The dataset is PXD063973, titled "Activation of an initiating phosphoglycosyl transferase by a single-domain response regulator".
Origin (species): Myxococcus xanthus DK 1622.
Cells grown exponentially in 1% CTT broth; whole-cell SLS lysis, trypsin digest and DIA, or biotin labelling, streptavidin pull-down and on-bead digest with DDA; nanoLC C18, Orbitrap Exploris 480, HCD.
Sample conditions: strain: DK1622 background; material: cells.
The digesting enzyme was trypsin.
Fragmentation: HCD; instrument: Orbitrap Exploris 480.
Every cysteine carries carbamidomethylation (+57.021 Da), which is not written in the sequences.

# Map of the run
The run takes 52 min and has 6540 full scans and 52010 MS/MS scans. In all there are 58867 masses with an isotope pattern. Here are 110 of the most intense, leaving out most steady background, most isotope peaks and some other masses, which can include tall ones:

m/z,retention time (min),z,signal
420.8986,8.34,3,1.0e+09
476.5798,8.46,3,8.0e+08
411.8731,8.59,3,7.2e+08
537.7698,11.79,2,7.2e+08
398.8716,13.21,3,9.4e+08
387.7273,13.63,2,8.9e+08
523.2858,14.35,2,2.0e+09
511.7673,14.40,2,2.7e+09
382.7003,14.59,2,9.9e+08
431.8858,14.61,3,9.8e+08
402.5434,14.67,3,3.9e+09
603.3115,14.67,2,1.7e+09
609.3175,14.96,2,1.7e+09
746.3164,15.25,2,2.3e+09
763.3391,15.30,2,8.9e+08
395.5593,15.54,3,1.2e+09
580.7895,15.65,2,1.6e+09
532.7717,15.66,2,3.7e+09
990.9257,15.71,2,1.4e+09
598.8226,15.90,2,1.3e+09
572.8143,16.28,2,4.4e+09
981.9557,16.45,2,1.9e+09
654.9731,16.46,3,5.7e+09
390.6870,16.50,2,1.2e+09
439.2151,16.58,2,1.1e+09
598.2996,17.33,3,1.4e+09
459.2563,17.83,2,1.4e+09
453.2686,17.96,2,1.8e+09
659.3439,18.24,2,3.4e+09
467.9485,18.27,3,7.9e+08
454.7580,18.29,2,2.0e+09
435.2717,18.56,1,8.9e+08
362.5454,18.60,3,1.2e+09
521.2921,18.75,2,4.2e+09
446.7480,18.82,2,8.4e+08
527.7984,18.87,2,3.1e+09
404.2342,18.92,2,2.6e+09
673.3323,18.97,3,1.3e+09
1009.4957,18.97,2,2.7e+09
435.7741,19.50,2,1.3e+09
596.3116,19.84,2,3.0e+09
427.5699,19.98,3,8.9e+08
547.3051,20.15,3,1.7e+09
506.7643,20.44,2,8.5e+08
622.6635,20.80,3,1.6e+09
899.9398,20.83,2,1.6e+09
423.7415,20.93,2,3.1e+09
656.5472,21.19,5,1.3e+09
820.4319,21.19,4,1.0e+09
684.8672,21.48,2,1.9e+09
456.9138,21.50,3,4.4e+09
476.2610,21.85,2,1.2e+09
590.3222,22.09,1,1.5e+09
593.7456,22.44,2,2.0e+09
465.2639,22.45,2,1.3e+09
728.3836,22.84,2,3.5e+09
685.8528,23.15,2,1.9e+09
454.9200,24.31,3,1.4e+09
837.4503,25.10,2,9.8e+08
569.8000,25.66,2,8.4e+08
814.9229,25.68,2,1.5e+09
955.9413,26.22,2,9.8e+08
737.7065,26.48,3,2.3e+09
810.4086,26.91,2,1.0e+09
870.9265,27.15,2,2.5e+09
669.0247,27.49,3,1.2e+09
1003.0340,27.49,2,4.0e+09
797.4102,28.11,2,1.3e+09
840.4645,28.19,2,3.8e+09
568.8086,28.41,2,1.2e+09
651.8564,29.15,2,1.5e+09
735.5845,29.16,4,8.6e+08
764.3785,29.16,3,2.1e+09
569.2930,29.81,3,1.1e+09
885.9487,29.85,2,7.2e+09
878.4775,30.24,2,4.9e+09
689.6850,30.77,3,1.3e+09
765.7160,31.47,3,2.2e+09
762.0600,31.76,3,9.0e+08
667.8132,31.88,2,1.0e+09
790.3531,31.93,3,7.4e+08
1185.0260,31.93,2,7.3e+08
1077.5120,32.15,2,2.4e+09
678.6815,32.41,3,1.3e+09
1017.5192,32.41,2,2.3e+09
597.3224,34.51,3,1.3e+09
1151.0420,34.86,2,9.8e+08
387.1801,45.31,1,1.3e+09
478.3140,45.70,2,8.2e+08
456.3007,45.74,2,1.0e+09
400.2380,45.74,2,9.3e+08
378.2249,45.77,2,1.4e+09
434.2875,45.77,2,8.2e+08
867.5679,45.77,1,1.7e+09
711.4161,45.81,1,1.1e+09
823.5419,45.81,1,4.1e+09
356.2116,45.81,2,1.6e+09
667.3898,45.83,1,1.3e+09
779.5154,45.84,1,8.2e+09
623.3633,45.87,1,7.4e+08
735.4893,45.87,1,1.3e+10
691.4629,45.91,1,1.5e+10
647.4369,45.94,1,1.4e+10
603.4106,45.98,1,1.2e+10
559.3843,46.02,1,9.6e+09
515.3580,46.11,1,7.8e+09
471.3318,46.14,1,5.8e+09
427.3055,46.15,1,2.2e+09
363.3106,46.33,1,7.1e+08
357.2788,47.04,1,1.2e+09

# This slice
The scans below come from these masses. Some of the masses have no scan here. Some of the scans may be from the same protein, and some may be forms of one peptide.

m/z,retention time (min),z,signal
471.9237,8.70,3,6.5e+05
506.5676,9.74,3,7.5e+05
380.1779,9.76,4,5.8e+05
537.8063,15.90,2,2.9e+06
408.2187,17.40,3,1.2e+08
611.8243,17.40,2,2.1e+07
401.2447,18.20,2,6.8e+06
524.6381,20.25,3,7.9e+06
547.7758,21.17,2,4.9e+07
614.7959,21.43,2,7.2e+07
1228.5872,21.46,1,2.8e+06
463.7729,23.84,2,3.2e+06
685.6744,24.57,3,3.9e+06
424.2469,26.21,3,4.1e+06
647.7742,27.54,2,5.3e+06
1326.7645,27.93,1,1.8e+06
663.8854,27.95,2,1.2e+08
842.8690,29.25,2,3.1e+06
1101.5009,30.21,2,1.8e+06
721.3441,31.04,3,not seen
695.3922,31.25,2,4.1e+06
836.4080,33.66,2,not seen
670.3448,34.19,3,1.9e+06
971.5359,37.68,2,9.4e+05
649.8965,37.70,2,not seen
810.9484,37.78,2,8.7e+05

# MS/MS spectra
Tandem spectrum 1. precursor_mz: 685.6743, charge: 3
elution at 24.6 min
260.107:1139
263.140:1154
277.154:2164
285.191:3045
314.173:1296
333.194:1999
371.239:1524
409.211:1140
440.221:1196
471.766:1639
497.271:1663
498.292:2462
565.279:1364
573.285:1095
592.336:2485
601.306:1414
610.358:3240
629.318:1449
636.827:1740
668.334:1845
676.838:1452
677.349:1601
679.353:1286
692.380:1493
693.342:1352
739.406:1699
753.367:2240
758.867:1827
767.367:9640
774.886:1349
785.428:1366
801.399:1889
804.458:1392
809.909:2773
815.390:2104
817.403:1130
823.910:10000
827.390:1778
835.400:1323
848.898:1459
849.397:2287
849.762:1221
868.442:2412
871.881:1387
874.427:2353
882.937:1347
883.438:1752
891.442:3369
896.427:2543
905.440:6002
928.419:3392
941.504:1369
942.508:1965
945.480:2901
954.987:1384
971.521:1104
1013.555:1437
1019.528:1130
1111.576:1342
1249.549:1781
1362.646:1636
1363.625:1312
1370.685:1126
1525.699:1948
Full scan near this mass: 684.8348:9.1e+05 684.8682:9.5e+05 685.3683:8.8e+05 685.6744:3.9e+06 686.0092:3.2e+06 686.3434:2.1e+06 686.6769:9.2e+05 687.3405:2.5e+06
Possible sequences:
  VGKPDIEEKDMQYLYVQ | 99%
From: Elongation factor P (efp, Q1D0B7)
Interpreted peaks: int MQ 260.107, int YV 263.140, int YL 277.154, b(3) 285.191, y(3) 409.211, int YLY 440.221, b(5) 497.271, b(6)-H2O 592.336, b(6) 610.358, y(5)-NH3 668.334, b(12)-H2O(2+) 676.838, b(7) 739.406, b(13)-NH3(2+) 758.867, b(13)(2+) 767.367, b(14)-NH3(2+) 815.390, b(14)(2+) 823.910, b(8) 868.442, b(15)-H2O(2+) 896.427, b(15)(2+) 905.440, b(16)(2+) 954.987, b(10) 1111.576, b(12) 1370.685

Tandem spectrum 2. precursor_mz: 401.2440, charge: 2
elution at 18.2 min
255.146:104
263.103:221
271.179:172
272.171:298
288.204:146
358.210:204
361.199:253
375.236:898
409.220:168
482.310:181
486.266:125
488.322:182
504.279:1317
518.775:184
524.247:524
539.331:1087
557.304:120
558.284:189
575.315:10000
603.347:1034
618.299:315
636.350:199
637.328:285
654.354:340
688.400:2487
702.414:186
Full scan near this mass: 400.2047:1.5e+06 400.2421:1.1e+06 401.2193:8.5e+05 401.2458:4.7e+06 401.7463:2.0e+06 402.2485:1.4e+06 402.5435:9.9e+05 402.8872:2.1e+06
Possible sequences:
  LIAESLR | 65%
  LLAESLR | 30%
The sequence fits with Ile and with Leu.
From: FtsK/SpoIIIE family protein (MXAN_1460, Q1DCA6)
Interpreted peaks, assuming the first: y(2)-NH3 271.179, y(2) 288.204, y(3)-NH3 358.210, y(3) 375.236, y(4)-H2O 486.266, y(4) 504.279, y(5)-H2O 557.304, y(5)-NH3 558.284, y(5) 575.315, y(6) 688.400

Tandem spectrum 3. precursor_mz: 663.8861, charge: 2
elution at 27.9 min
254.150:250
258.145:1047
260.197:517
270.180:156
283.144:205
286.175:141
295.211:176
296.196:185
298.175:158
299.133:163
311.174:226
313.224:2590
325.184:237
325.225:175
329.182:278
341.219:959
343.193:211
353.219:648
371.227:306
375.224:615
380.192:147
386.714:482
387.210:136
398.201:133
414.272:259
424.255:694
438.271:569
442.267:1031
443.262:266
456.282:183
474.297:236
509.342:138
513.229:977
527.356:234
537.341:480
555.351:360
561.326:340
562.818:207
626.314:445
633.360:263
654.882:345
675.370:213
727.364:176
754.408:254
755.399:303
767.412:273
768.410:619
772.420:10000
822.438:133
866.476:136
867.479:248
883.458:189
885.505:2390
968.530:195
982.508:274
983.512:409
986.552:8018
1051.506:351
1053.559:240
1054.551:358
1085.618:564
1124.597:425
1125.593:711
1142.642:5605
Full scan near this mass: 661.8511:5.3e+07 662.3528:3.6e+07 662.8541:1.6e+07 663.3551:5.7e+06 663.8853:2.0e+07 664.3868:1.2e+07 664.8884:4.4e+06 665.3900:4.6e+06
Possible sequences:
  AIGVTLPNSVDLK | 99%
From: Elongation factor P (efp, Q1D0B7)
Interpreted peaks: int GVT 258.145, y(2) 260.197, int IGV 270.180, int PNS 299.133, a(4) 313.224, y(6)-H2O(2+) 329.182, b(4) 341.219, int IGVT 371.227, y(3) 375.224, y(7)(2+) 386.714, int PNSV 398.201, a(5) 414.272, b(5)-H2O 424.255, b(5) 442.267, y(4)-H2O 456.282, y(4) 474.297, int PNSVD 513.229, a(6) 527.356, b(6)-H2O 537.341, b(6) 555.351, y(5) 561.326, y(11)-H2O(2+) 562.818, int PNSVDL 626.314, parent-H2O(2+) 654.882, y(6) 675.370, y(7)-H2O 754.408, y(7)-NH3 755.399, y(7) 772.420, y(8) 885.505, y(9) 986.552, y(10) 1085.618, y(11) 1142.642

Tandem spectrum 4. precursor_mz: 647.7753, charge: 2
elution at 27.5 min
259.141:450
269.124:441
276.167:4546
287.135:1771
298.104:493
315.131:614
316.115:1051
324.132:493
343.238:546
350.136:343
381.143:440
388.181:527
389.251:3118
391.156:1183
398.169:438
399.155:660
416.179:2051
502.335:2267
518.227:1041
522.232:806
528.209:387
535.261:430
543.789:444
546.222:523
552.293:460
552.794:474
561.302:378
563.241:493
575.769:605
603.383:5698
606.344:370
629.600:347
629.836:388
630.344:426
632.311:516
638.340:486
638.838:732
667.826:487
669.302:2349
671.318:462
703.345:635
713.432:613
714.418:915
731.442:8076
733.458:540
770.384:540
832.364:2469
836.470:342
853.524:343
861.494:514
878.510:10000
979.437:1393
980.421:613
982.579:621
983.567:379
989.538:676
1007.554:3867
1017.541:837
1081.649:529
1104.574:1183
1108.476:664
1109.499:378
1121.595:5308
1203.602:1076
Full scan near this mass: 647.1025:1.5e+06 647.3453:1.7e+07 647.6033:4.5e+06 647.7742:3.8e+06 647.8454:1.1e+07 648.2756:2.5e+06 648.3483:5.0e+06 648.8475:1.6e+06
Possible sequences:
  GEEFYFMDTR | 99%
From: Elongation factor P (efp, Q1D0B7)
Interpreted peaks: y(2)-NH3 259.141, y(2) 276.167, b(3)-H2O 298.104, b(3) 316.115, y(4) 522.232, y(8)-NH3(2+) 546.222, y(5) 669.302, y(6) 832.364, y(7) 979.437, y(8) 1108.476

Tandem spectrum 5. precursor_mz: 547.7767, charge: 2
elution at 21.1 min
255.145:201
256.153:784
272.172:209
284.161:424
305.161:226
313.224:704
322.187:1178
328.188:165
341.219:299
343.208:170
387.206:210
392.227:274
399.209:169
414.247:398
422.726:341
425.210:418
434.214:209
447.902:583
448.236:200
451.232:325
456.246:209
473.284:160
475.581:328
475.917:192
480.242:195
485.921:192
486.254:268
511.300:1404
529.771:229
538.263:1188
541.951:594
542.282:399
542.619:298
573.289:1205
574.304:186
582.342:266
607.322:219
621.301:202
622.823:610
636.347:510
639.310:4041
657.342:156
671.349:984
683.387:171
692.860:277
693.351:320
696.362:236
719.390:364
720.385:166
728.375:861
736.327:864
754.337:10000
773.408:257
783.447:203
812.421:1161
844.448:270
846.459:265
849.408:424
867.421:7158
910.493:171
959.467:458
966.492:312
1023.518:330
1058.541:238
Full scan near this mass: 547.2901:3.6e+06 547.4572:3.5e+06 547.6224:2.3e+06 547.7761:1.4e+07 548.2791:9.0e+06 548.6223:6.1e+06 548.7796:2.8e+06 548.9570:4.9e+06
Possible sequences:
  AGVIDTSEFR | 99%
From: Elongation factor P (efp, Q1D0B7)
Interpreted peaks: y(2)-NH3 305.161, a(4) 313.224, y(2) 322.187, int VID 328.188, b(4) 341.219, y(7)-H2O(2+) 425.210, y(7)(2+) 434.214, y(3) 451.232, b(5) 456.246, y(4) 538.263, y(5)-H2O 621.301, y(5) 639.310, y(6)-H2O 736.327, y(6) 754.337, y(7)-H2O 849.408, y(7) 867.421, y(8) 966.492, y(9) 1023.518
Looks chimeric with: RGQGPETTIVHHAAPAPVAASVGVEYTAPAAPR, 6+, precursor 547.29. Ions: y(2) 272.172, y(3) 343.208, b(4) 399.209, y(4) 414.247, y(5) 511.300, y(7) 683.387

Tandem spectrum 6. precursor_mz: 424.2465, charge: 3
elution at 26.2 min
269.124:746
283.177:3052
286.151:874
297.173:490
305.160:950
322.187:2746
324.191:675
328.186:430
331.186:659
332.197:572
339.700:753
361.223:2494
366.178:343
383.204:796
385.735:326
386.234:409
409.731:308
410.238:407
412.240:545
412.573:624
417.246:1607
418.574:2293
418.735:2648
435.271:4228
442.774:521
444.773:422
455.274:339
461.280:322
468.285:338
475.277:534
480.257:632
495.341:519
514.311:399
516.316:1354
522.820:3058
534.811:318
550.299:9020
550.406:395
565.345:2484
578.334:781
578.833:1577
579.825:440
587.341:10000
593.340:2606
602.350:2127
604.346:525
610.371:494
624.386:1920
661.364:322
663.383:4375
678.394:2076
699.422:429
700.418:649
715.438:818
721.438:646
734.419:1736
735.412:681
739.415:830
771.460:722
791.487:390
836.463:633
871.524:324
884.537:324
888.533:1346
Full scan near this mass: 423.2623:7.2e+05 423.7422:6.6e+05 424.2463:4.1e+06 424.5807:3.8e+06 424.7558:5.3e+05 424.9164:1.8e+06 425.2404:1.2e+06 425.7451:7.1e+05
Possible sequences: unidentified

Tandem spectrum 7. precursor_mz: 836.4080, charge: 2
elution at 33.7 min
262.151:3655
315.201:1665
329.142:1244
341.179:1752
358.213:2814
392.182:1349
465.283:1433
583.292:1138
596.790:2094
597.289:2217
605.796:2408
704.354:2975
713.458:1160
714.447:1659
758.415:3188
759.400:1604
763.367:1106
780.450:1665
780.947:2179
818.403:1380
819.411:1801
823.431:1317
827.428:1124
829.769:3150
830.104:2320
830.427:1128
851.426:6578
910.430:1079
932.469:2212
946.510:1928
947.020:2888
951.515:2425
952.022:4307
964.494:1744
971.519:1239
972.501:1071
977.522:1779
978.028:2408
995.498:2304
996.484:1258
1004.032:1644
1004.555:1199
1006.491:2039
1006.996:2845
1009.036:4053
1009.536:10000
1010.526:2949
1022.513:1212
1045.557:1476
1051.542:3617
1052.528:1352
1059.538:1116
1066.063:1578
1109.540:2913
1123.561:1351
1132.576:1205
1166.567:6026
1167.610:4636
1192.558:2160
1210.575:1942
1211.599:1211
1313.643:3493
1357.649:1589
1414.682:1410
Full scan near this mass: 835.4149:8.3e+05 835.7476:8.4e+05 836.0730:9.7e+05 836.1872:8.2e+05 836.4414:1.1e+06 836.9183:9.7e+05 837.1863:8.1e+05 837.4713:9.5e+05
Possible sequences:
  VGTTFDSIFAETVER | 90%
From: Glycerol-3-phosphate acyltransferase (MXAN_3288, Q1D786)
Interpreted peaks: b(4)-H2O 341.179, y(6) 704.354, y(7) 851.426, y(8)-H2O 946.510, y(8) 964.494, y(9) 1051.542, y(10) 1166.567, y(11) 1313.643, y(12) 1414.682

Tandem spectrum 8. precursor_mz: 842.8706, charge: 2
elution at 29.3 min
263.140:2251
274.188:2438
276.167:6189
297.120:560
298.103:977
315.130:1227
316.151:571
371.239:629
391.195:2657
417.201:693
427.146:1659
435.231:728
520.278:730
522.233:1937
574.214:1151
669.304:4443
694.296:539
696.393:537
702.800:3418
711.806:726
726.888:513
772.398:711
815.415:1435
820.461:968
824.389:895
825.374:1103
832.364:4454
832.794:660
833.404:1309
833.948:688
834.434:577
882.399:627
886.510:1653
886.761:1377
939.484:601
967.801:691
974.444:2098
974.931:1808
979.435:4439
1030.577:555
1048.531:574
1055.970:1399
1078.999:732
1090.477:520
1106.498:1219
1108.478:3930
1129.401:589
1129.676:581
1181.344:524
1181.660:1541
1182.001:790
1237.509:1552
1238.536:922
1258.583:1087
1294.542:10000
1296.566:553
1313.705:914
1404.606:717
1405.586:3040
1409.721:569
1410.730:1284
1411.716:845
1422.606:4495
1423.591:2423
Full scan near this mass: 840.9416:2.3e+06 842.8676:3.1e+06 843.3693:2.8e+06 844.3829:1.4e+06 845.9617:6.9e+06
Compared with scan 4, this peptide measures about 390.19 Da heavier. The peaks in common include that scan's y(2), y(4), y(5), y(6), y(7) and y(8).
Possible sequences:
  YVQGEEFYFMDTR | 99%
From: Elongation factor P (efp, Q1D0B7)
Interpreted peaks: b(2) 263.140, y(2) 276.167, int QGE-H2O 297.120, int QGE 315.130, b(3) 391.195, y(4) 522.233, y(5) 669.304, y(11)-H2O(2+) 702.800, y(11)(2+) 711.806, y(6) 832.364, y(7) 979.435, y(8)-H2O 1090.477, y(8) 1108.478, y(9) 1237.509, b(10) 1294.542, y(11)-H2O 1404.606, y(11)-NH3 1405.586, y(11) 1422.606

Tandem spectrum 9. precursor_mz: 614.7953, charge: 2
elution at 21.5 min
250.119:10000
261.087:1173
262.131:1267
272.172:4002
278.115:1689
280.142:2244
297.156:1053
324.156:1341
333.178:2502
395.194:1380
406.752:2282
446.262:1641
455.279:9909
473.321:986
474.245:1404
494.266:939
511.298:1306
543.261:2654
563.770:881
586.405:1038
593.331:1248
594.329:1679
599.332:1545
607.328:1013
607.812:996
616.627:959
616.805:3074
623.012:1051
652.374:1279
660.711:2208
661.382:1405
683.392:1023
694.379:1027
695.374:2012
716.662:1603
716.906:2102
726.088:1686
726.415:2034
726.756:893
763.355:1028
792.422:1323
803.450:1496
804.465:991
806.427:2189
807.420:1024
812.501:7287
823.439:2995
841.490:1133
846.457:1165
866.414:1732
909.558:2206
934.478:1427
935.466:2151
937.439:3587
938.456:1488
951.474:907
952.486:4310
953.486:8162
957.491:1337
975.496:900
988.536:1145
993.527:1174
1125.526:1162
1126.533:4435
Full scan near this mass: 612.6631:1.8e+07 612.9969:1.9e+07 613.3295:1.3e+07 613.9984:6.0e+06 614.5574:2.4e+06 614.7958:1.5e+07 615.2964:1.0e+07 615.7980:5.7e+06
Possible sequences:
  NYEQTFLGEK | 90%
From: Elongation factor P (efp, Q1D0B7)
Interpreted peaks: a(2) 250.119, b(2)-NH3 261.087, b(2) 278.115, y(3) 333.178, y(4) 446.262, y(5) 593.331, y(6) 694.379, y(8) 951.474

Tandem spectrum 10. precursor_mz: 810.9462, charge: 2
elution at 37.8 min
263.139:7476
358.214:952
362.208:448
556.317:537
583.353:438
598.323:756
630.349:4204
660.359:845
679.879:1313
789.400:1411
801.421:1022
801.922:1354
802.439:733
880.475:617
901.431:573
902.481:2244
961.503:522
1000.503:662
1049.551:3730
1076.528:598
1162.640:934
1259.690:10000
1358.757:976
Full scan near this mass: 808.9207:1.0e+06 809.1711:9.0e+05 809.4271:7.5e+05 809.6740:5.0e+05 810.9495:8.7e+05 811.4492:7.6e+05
Possible sequences:
  VYVPLFIEEGDVLK | 99%
From: Elongation factor P (efp, Q1D0B7)
Interpreted peaks: b(2) 263.139, int PLF 358.214, b(3) 362.208, y(11)(2+) 630.349, y(6) 660.359, y(12)(2+) 679.879, y(7) 789.400, parent-NH3(2+) 802.439, y(8) 902.481, y(9) 1049.551, y(10) 1162.640, y(11) 1259.690, y(12) 1358.757

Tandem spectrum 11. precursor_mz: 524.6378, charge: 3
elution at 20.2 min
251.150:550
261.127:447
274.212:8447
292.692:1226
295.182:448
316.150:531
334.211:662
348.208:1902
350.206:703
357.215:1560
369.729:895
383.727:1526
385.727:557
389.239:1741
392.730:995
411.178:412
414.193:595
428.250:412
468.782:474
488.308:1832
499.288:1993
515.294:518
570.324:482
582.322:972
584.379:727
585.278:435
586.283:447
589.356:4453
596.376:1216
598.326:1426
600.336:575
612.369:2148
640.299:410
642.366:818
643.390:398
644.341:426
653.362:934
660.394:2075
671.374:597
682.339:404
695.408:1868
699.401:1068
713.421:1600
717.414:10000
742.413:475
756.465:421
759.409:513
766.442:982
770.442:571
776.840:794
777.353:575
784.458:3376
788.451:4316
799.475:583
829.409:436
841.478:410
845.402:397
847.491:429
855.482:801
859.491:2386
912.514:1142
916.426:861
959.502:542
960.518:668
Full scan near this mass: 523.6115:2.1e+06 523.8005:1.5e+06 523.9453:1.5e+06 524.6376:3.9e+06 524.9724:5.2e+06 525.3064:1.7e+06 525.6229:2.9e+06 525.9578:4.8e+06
Possible sequences: not identified

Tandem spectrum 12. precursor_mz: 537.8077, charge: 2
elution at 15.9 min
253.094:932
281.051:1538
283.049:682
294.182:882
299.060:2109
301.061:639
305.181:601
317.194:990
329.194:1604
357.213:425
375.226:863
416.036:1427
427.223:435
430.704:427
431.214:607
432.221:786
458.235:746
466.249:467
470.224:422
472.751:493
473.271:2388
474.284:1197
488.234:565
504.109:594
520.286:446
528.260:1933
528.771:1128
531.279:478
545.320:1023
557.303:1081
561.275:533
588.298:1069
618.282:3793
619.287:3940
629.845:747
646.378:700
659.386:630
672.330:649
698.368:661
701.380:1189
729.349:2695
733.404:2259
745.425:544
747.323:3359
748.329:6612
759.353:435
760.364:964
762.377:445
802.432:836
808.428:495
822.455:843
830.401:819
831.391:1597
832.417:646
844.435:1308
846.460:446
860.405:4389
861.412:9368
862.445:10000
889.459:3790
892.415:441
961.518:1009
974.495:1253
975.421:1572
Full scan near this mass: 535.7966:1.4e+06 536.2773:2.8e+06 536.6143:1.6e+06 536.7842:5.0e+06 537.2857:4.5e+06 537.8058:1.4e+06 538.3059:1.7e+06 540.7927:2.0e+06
Possible sequences:
  LVESTAVEVK | 99%
From: FtsK/SpoIIIE family protein (MXAN_1460, Q1DCA6)
Interpreted peaks: y(3)-H2O 357.213, y(3) 375.226, y(9)-NH3(2+) 472.751, y(4) 474.284, y(5) 545.320, y(6) 646.378, y(7) 733.404, y(8)-H2O 844.435, y(8) 862.445, y(9) 961.518
Looks chimeric with: VLIEGEDAAR, 2+, precursor 536.78. Ions: y(3) 317.194, y(6) 618.282, y(7) 747.323, y(8) 860.405

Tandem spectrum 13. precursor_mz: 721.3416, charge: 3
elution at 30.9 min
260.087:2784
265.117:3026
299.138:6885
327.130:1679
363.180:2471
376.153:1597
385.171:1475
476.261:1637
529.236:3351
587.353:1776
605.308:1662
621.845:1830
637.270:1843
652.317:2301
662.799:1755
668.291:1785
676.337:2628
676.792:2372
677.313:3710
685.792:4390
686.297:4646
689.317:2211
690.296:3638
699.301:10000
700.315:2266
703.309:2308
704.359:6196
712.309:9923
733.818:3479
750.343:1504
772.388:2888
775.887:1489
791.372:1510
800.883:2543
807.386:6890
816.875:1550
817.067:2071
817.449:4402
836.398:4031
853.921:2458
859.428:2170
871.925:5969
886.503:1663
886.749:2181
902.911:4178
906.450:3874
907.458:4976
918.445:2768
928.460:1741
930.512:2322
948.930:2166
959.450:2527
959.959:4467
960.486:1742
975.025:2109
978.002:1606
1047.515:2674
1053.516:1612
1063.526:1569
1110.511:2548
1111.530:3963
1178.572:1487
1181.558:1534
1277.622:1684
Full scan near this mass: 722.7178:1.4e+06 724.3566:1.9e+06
Possible sequences: no reliable match
Part of the spectrum fits: GSDAGM[Oxidation]VMAELMGR, 2+, precursor 720.82. Ions: b(3) 260.087, y(3) 363.180, y(5) 605.308, y(7) 807.386, y(8) 906.450, y(10) 1110.511

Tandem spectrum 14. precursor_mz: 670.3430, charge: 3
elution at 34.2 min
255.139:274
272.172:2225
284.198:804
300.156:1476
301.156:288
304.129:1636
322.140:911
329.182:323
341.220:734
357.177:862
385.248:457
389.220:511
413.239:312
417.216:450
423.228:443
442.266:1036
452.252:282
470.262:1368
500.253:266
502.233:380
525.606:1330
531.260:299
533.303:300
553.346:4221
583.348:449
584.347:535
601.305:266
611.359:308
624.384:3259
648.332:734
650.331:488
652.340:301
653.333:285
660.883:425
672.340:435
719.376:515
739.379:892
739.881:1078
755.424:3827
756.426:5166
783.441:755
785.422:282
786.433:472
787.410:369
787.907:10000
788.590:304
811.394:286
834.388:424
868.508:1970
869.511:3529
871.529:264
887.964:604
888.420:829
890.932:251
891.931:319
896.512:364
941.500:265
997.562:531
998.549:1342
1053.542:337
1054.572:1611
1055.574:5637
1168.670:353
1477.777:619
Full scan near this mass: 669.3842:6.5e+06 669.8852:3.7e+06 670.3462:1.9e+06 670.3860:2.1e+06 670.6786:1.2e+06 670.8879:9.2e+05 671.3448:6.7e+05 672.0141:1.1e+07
Possible sequences:
  SFSLPPLDVLEYDKTER | 90%
From: FtsK/SpoIIIE family protein (MXAN_1460, Q1DCA6)
Interpreted peaks: b(3)-H2O 304.129, b(3) 322.140, b(4)-H2O 417.216, y(4) 533.303, y(5) 648.332, y(12)(2+) 739.379, y(12)(2+)+i 739.881, y(13)(2+) 787.907, y(6) 811.394, y(15)(2+) 887.964
Looks chimeric with: GLIGEIMAPAIPR, 2+, precursor 669.39. Ions: y(2) 272.172, b(3) 284.198, b(4) 341.220, b(5) 470.262, y(5) 553.346, b(6) 583.348, y(6) 624.384, y(7) 755.424, b(8) 785.422, y(8) 868.508, y(10) 1054.572

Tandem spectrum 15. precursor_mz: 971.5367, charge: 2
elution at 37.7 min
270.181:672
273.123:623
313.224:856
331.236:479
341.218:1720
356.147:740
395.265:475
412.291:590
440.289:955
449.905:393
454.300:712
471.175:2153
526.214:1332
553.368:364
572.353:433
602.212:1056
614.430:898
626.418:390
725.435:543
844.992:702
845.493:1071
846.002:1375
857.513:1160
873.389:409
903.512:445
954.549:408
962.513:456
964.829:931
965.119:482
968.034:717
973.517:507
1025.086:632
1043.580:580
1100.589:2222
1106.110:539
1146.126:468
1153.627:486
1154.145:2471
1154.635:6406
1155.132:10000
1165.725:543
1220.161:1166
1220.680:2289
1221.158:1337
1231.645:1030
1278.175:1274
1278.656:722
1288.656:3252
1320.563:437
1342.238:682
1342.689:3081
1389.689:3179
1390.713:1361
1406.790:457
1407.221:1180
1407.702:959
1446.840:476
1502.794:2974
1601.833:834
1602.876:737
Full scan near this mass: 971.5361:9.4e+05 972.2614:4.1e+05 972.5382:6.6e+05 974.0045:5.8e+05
Possible sequences:
  AVGLVLTGMGADGADGLLAIK | 99%
From: Protein-glutamate methylesterase/protein-glutamine glutaminase 2 (cheB2, Q1D225)
Interpreted peaks: int VGL 270.181, y(3)-H2O 313.224, y(3) 331.236, b(4) 341.218, a(5) 412.291, b(5) 440.289, b(6) 553.368, y(6) 614.430, y(9) 857.513, y(11) 1043.580, y(12) 1100.589, y(13) 1231.645, y(14) 1288.656, y(15) 1389.689, y(16) 1502.794, y(17) 1601.833

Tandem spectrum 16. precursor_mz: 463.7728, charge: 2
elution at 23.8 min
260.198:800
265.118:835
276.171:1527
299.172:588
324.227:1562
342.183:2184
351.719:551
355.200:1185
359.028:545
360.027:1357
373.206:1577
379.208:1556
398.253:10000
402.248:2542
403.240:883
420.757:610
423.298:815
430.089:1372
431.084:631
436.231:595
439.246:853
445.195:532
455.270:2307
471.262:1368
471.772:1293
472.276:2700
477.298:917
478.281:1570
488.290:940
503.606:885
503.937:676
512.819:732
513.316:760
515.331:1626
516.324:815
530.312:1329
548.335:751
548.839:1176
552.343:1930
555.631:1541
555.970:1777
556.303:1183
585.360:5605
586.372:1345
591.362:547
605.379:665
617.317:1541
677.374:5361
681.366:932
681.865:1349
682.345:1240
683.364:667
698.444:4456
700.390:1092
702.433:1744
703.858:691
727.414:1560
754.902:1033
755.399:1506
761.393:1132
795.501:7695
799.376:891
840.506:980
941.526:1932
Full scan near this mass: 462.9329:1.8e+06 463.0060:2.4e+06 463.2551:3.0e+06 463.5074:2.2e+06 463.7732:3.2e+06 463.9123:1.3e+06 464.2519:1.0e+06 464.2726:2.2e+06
Possible sequences:
  MPLIVEPK | 98%
From: FtsK/SpoIIIE family protein (MXAN_1460, Q1DCA6)
Interpreted peaks: int PLI 324.227, b(3) 342.183, y(3)-H2O 355.200, y(3) 373.206, y(7)(2+) 398.253, int PLIV 423.298, b(4) 455.270, y(4) 472.276, int PLIVE 552.343, y(5) 585.360, y(6) 698.444, y(7) 795.501

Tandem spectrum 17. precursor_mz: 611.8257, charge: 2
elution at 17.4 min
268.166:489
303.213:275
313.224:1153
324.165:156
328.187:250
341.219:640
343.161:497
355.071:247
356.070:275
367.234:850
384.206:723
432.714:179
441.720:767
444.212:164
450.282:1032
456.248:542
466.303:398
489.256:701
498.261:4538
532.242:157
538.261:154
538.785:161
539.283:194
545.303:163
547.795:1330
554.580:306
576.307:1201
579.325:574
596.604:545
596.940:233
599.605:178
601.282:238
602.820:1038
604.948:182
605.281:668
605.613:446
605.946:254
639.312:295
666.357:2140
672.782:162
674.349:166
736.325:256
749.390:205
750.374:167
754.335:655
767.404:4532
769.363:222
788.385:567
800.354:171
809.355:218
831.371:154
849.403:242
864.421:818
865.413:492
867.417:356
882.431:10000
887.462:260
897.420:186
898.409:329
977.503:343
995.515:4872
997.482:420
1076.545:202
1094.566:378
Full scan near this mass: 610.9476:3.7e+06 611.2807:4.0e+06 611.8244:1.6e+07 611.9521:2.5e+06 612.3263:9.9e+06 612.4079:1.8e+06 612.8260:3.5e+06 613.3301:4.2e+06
Relative to scan 5, the neutral mass is about 128.10 Da heavier. Shared peaks include that scan's b(4) and b(5). Moved by the same mass: scan 5's y(2) to 450.282 (y(3) here), y(3) to 579.325 (y(4) here), y(4) to 666.357 (y(5) here), y(5) to 767.404 (y(6) here), y(6) to 882.431 (y(7) here).
Possible sequences:
  AGVIDTSEFRK | 99%
From: Elongation factor P (efp, Q1D0B7)
Interpreted peaks: y(2) 303.213, a(4) 313.224, int VID 328.187, b(4) 341.219, y(6)(2+) 384.206, y(7)-H2O(2+) 432.714, y(7)(2+) 441.720, y(3) 450.282, b(5) 456.248, y(8)-H2O(2+) 489.256, y(8)(2+) 498.261, y(9)-H2O(2+) 538.785, b(6)-H2O 539.283, y(9)(2+) 547.795, y(10)(2+) 576.307, y(4) 579.325, parent-H2O(2+) 602.820, y(5) 666.357, y(6)-H2O 749.390, y(6)-NH3 750.374, y(6) 767.404, y(7)-H2O 864.421, y(7)-NH3 865.413, y(7) 882.431, y(8)-H2O 977.503, y(8) 995.515, b(10) 1076.545

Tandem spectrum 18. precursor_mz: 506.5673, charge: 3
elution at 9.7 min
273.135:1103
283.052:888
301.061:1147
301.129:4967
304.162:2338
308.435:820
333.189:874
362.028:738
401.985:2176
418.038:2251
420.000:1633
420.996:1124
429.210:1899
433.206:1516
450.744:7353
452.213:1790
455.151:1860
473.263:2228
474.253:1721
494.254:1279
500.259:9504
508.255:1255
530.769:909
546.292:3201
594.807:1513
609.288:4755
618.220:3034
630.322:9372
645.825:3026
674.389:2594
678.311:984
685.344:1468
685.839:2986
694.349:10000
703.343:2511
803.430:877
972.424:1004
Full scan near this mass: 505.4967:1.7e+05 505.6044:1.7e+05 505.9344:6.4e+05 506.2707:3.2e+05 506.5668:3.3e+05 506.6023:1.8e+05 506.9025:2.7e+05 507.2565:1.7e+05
Possible sequences:
  YHSDDPEKLEER | 99%
From: SPFH/band 7 domain protein (MXAN_6542, Q1CY59)
Interpreted peaks: a(2) 273.135, b(2) 301.129, y(2) 304.162, y(3) 433.206, y(7)(2+) 450.744, y(11)(3+) 452.213, int HSDD 455.151, y(8)(2+) 508.255, y(4) 546.292, y(10)(2+) 609.288, b(5) 618.220, y(5) 674.389, y(6) 803.430, b(8) 972.424

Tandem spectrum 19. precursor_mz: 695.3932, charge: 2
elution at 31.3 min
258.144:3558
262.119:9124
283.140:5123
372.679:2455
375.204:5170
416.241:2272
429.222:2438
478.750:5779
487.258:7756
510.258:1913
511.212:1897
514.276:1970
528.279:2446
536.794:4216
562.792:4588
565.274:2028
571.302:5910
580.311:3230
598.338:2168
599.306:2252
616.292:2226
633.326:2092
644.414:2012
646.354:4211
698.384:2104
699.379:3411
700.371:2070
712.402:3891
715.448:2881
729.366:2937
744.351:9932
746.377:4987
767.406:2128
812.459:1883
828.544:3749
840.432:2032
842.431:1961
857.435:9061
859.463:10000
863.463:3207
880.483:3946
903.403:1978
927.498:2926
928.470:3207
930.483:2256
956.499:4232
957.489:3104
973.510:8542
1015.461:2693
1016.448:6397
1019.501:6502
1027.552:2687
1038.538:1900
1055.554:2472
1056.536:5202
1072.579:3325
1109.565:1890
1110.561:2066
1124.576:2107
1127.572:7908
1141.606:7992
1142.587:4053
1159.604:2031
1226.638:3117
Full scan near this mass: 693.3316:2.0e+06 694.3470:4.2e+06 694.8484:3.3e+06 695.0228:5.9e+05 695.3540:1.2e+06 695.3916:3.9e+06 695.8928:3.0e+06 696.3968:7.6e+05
Possible sequences:
  NFLKENINVSVL | 99%
From: Elongation factor P (efp, Q1D0B7)
Interpreted peaks: b(2) 262.119, b(3) 375.204, b(8)-NH3(2+) 478.750, b(8)(2+) 487.258, b(9)-NH3(2+) 528.279, b(9)(2+) 536.794, b(10)-H2O(2+) 571.302, b(10)(2+) 580.311, b(6)-NH3 729.366, b(6) 746.377, b(7)-NH3 842.431, b(7) 859.463, b(8) 973.510, b(9)-NH3 1055.554, b(9) 1072.579, b(10)-H2O 1141.606, b(10)-NH3 1142.587, b(10) 1159.604

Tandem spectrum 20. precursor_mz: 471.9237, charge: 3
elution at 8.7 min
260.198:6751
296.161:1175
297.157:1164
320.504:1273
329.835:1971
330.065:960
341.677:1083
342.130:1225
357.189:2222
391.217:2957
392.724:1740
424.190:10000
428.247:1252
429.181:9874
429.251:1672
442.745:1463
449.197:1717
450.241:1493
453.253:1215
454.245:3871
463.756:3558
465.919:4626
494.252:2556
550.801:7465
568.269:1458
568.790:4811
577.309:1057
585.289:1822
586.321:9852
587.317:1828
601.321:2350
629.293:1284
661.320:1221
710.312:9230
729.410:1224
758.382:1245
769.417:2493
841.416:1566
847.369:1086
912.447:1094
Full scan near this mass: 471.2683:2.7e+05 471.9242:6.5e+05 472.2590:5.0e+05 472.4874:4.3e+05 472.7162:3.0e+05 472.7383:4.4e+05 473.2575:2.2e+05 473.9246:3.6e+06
Possible sequences:
  ELAGGEKKPEDLK | 95%
From: Glycerol-3-phosphate acyltransferase (MXAN_3288, Q1D786)
Interpreted peaks: y(2) 260.198, b(3)-H2O 296.161, int PED 342.130, y(11)(3+) 391.217, y(7)(2+) 429.251, parent-H2O(3+) 465.919, y(10)(2+) 550.801, b(11)-H2O(2+) 568.790, y(11)-H2O(2+) 577.309, y(11)(2+) 586.321, y(5) 601.321, y(6) 729.410

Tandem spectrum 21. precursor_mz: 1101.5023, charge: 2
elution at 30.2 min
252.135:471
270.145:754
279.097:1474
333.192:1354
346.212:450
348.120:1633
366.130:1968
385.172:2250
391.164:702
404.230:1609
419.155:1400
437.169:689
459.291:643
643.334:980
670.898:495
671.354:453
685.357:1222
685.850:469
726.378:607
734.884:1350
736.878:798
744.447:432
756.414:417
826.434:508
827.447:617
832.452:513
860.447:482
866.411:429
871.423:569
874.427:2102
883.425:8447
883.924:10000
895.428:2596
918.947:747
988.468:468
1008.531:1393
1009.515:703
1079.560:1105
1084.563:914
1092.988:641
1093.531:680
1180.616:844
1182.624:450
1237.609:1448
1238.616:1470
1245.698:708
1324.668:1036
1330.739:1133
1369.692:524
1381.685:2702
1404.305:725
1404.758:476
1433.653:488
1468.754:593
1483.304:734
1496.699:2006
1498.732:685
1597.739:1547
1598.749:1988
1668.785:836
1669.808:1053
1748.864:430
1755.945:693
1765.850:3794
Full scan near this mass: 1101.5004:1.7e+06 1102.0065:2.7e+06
Possible sequences: no peptide assigned

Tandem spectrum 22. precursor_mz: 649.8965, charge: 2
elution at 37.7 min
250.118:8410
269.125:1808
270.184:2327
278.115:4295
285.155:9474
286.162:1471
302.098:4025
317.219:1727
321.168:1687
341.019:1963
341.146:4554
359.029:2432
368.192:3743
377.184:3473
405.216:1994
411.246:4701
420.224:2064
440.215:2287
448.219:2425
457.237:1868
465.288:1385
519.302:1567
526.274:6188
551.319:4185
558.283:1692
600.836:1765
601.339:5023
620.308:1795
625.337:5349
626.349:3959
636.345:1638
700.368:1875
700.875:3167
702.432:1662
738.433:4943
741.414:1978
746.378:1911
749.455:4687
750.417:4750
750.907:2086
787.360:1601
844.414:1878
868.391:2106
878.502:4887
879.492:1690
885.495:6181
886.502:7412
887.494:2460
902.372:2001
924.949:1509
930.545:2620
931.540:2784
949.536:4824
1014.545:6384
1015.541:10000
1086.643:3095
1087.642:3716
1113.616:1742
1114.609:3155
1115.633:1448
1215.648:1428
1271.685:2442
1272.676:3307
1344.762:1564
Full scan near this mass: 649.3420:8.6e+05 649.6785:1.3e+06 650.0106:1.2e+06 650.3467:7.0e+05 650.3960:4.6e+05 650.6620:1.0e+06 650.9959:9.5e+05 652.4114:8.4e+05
Possible sequences: unassigned
Part of the spectrum fits: GEDLEATADVAEVVSFAVK, 3+, precursor 650.66. Ions: b(3) 302.098, y(3) 317.219, y(5) 551.319, y(7) 749.455, y(8) 878.502, b(9) 902.372, y(9) 949.536

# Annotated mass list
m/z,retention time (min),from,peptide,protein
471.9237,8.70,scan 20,ELAGGEKKPEDLK,Glycerol-3-phosphate acyltransferase (Q1D786)
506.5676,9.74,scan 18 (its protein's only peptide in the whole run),YHSDDPEKLEER,SPFH/band 7 domain protein (Q1CY59) (rests on one peptide)
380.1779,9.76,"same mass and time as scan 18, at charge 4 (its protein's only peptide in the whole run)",YHSDDPEKLEER,SPFH/band 7 domain protein (Q1CY59) (rests on one peptide)
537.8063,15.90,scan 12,LVESTAVEVK,FtsK/SpoIIIE family protein (Q1DCA6)
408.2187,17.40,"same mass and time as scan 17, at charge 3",AGVIDTSEFRK,efp
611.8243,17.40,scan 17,AGVIDTSEFRK,efp
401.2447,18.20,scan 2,LIAESLR (I or L uncertain),FtsK/SpoIIIE family protein (Q1DCA6)
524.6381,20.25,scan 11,not assigned,-
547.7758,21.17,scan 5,AGVIDTSEFR,efp
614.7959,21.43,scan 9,NYEQTFLGEK,efp
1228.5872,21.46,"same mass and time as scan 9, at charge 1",NYEQTFLGEK,efp
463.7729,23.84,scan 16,MPLIVEPK,FtsK/SpoIIIE family protein (Q1DCA6)
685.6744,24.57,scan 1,VGKPDIEEKDMQYLYVQ,efp
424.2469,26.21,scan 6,not assigned,-
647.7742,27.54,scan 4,GEEFYFMDTR,efp
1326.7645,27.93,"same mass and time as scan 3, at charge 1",AIGVTLPNSVDLK,efp
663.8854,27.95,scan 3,AIGVTLPNSVDLK,efp
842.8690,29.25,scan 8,YVQGEEFYFMDTR,efp
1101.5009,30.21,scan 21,not assigned,-
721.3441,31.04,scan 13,not assigned,-
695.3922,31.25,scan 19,NFLKENINVSVL,efp
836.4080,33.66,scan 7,VGTTFDSIFAETVER,Glycerol-3-phosphate acyltransferase (Q1D786)
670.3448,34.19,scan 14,SFSLPPLDVLEYDKTER,FtsK/SpoIIIE family protein (Q1DCA6)
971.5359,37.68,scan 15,AVGLVLTGMGADGADGLLAIK,cheB2
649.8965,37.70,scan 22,not assigned,-
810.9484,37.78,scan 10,VYVPLFIEEGDVLK,efp

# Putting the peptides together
- Scans 1, 3, 4, 5, 8, 9, 10, 17 and 19: 9 peptides of Elongation factor P (efp, Q1D0B7). These scans cover residues 2-12, 63-99, 106-117, 123-135 and 163-176 of its 192 residues.
- Scans 2, 12, 14 and 16: 4 peptides of FtsK/SpoIIIE family protein (MXAN_1460, Q1DCA6). These scans cover residues 124-130, 472-479, 501-517 and 745-754 of its 1063 residues.
- Scans 7 and 20: 2 peptides of Glycerol-3-phosphate acyltransferase (MXAN_3288, Q1D786). These scans cover residues 479-491 and 702-716 of its 851 residues.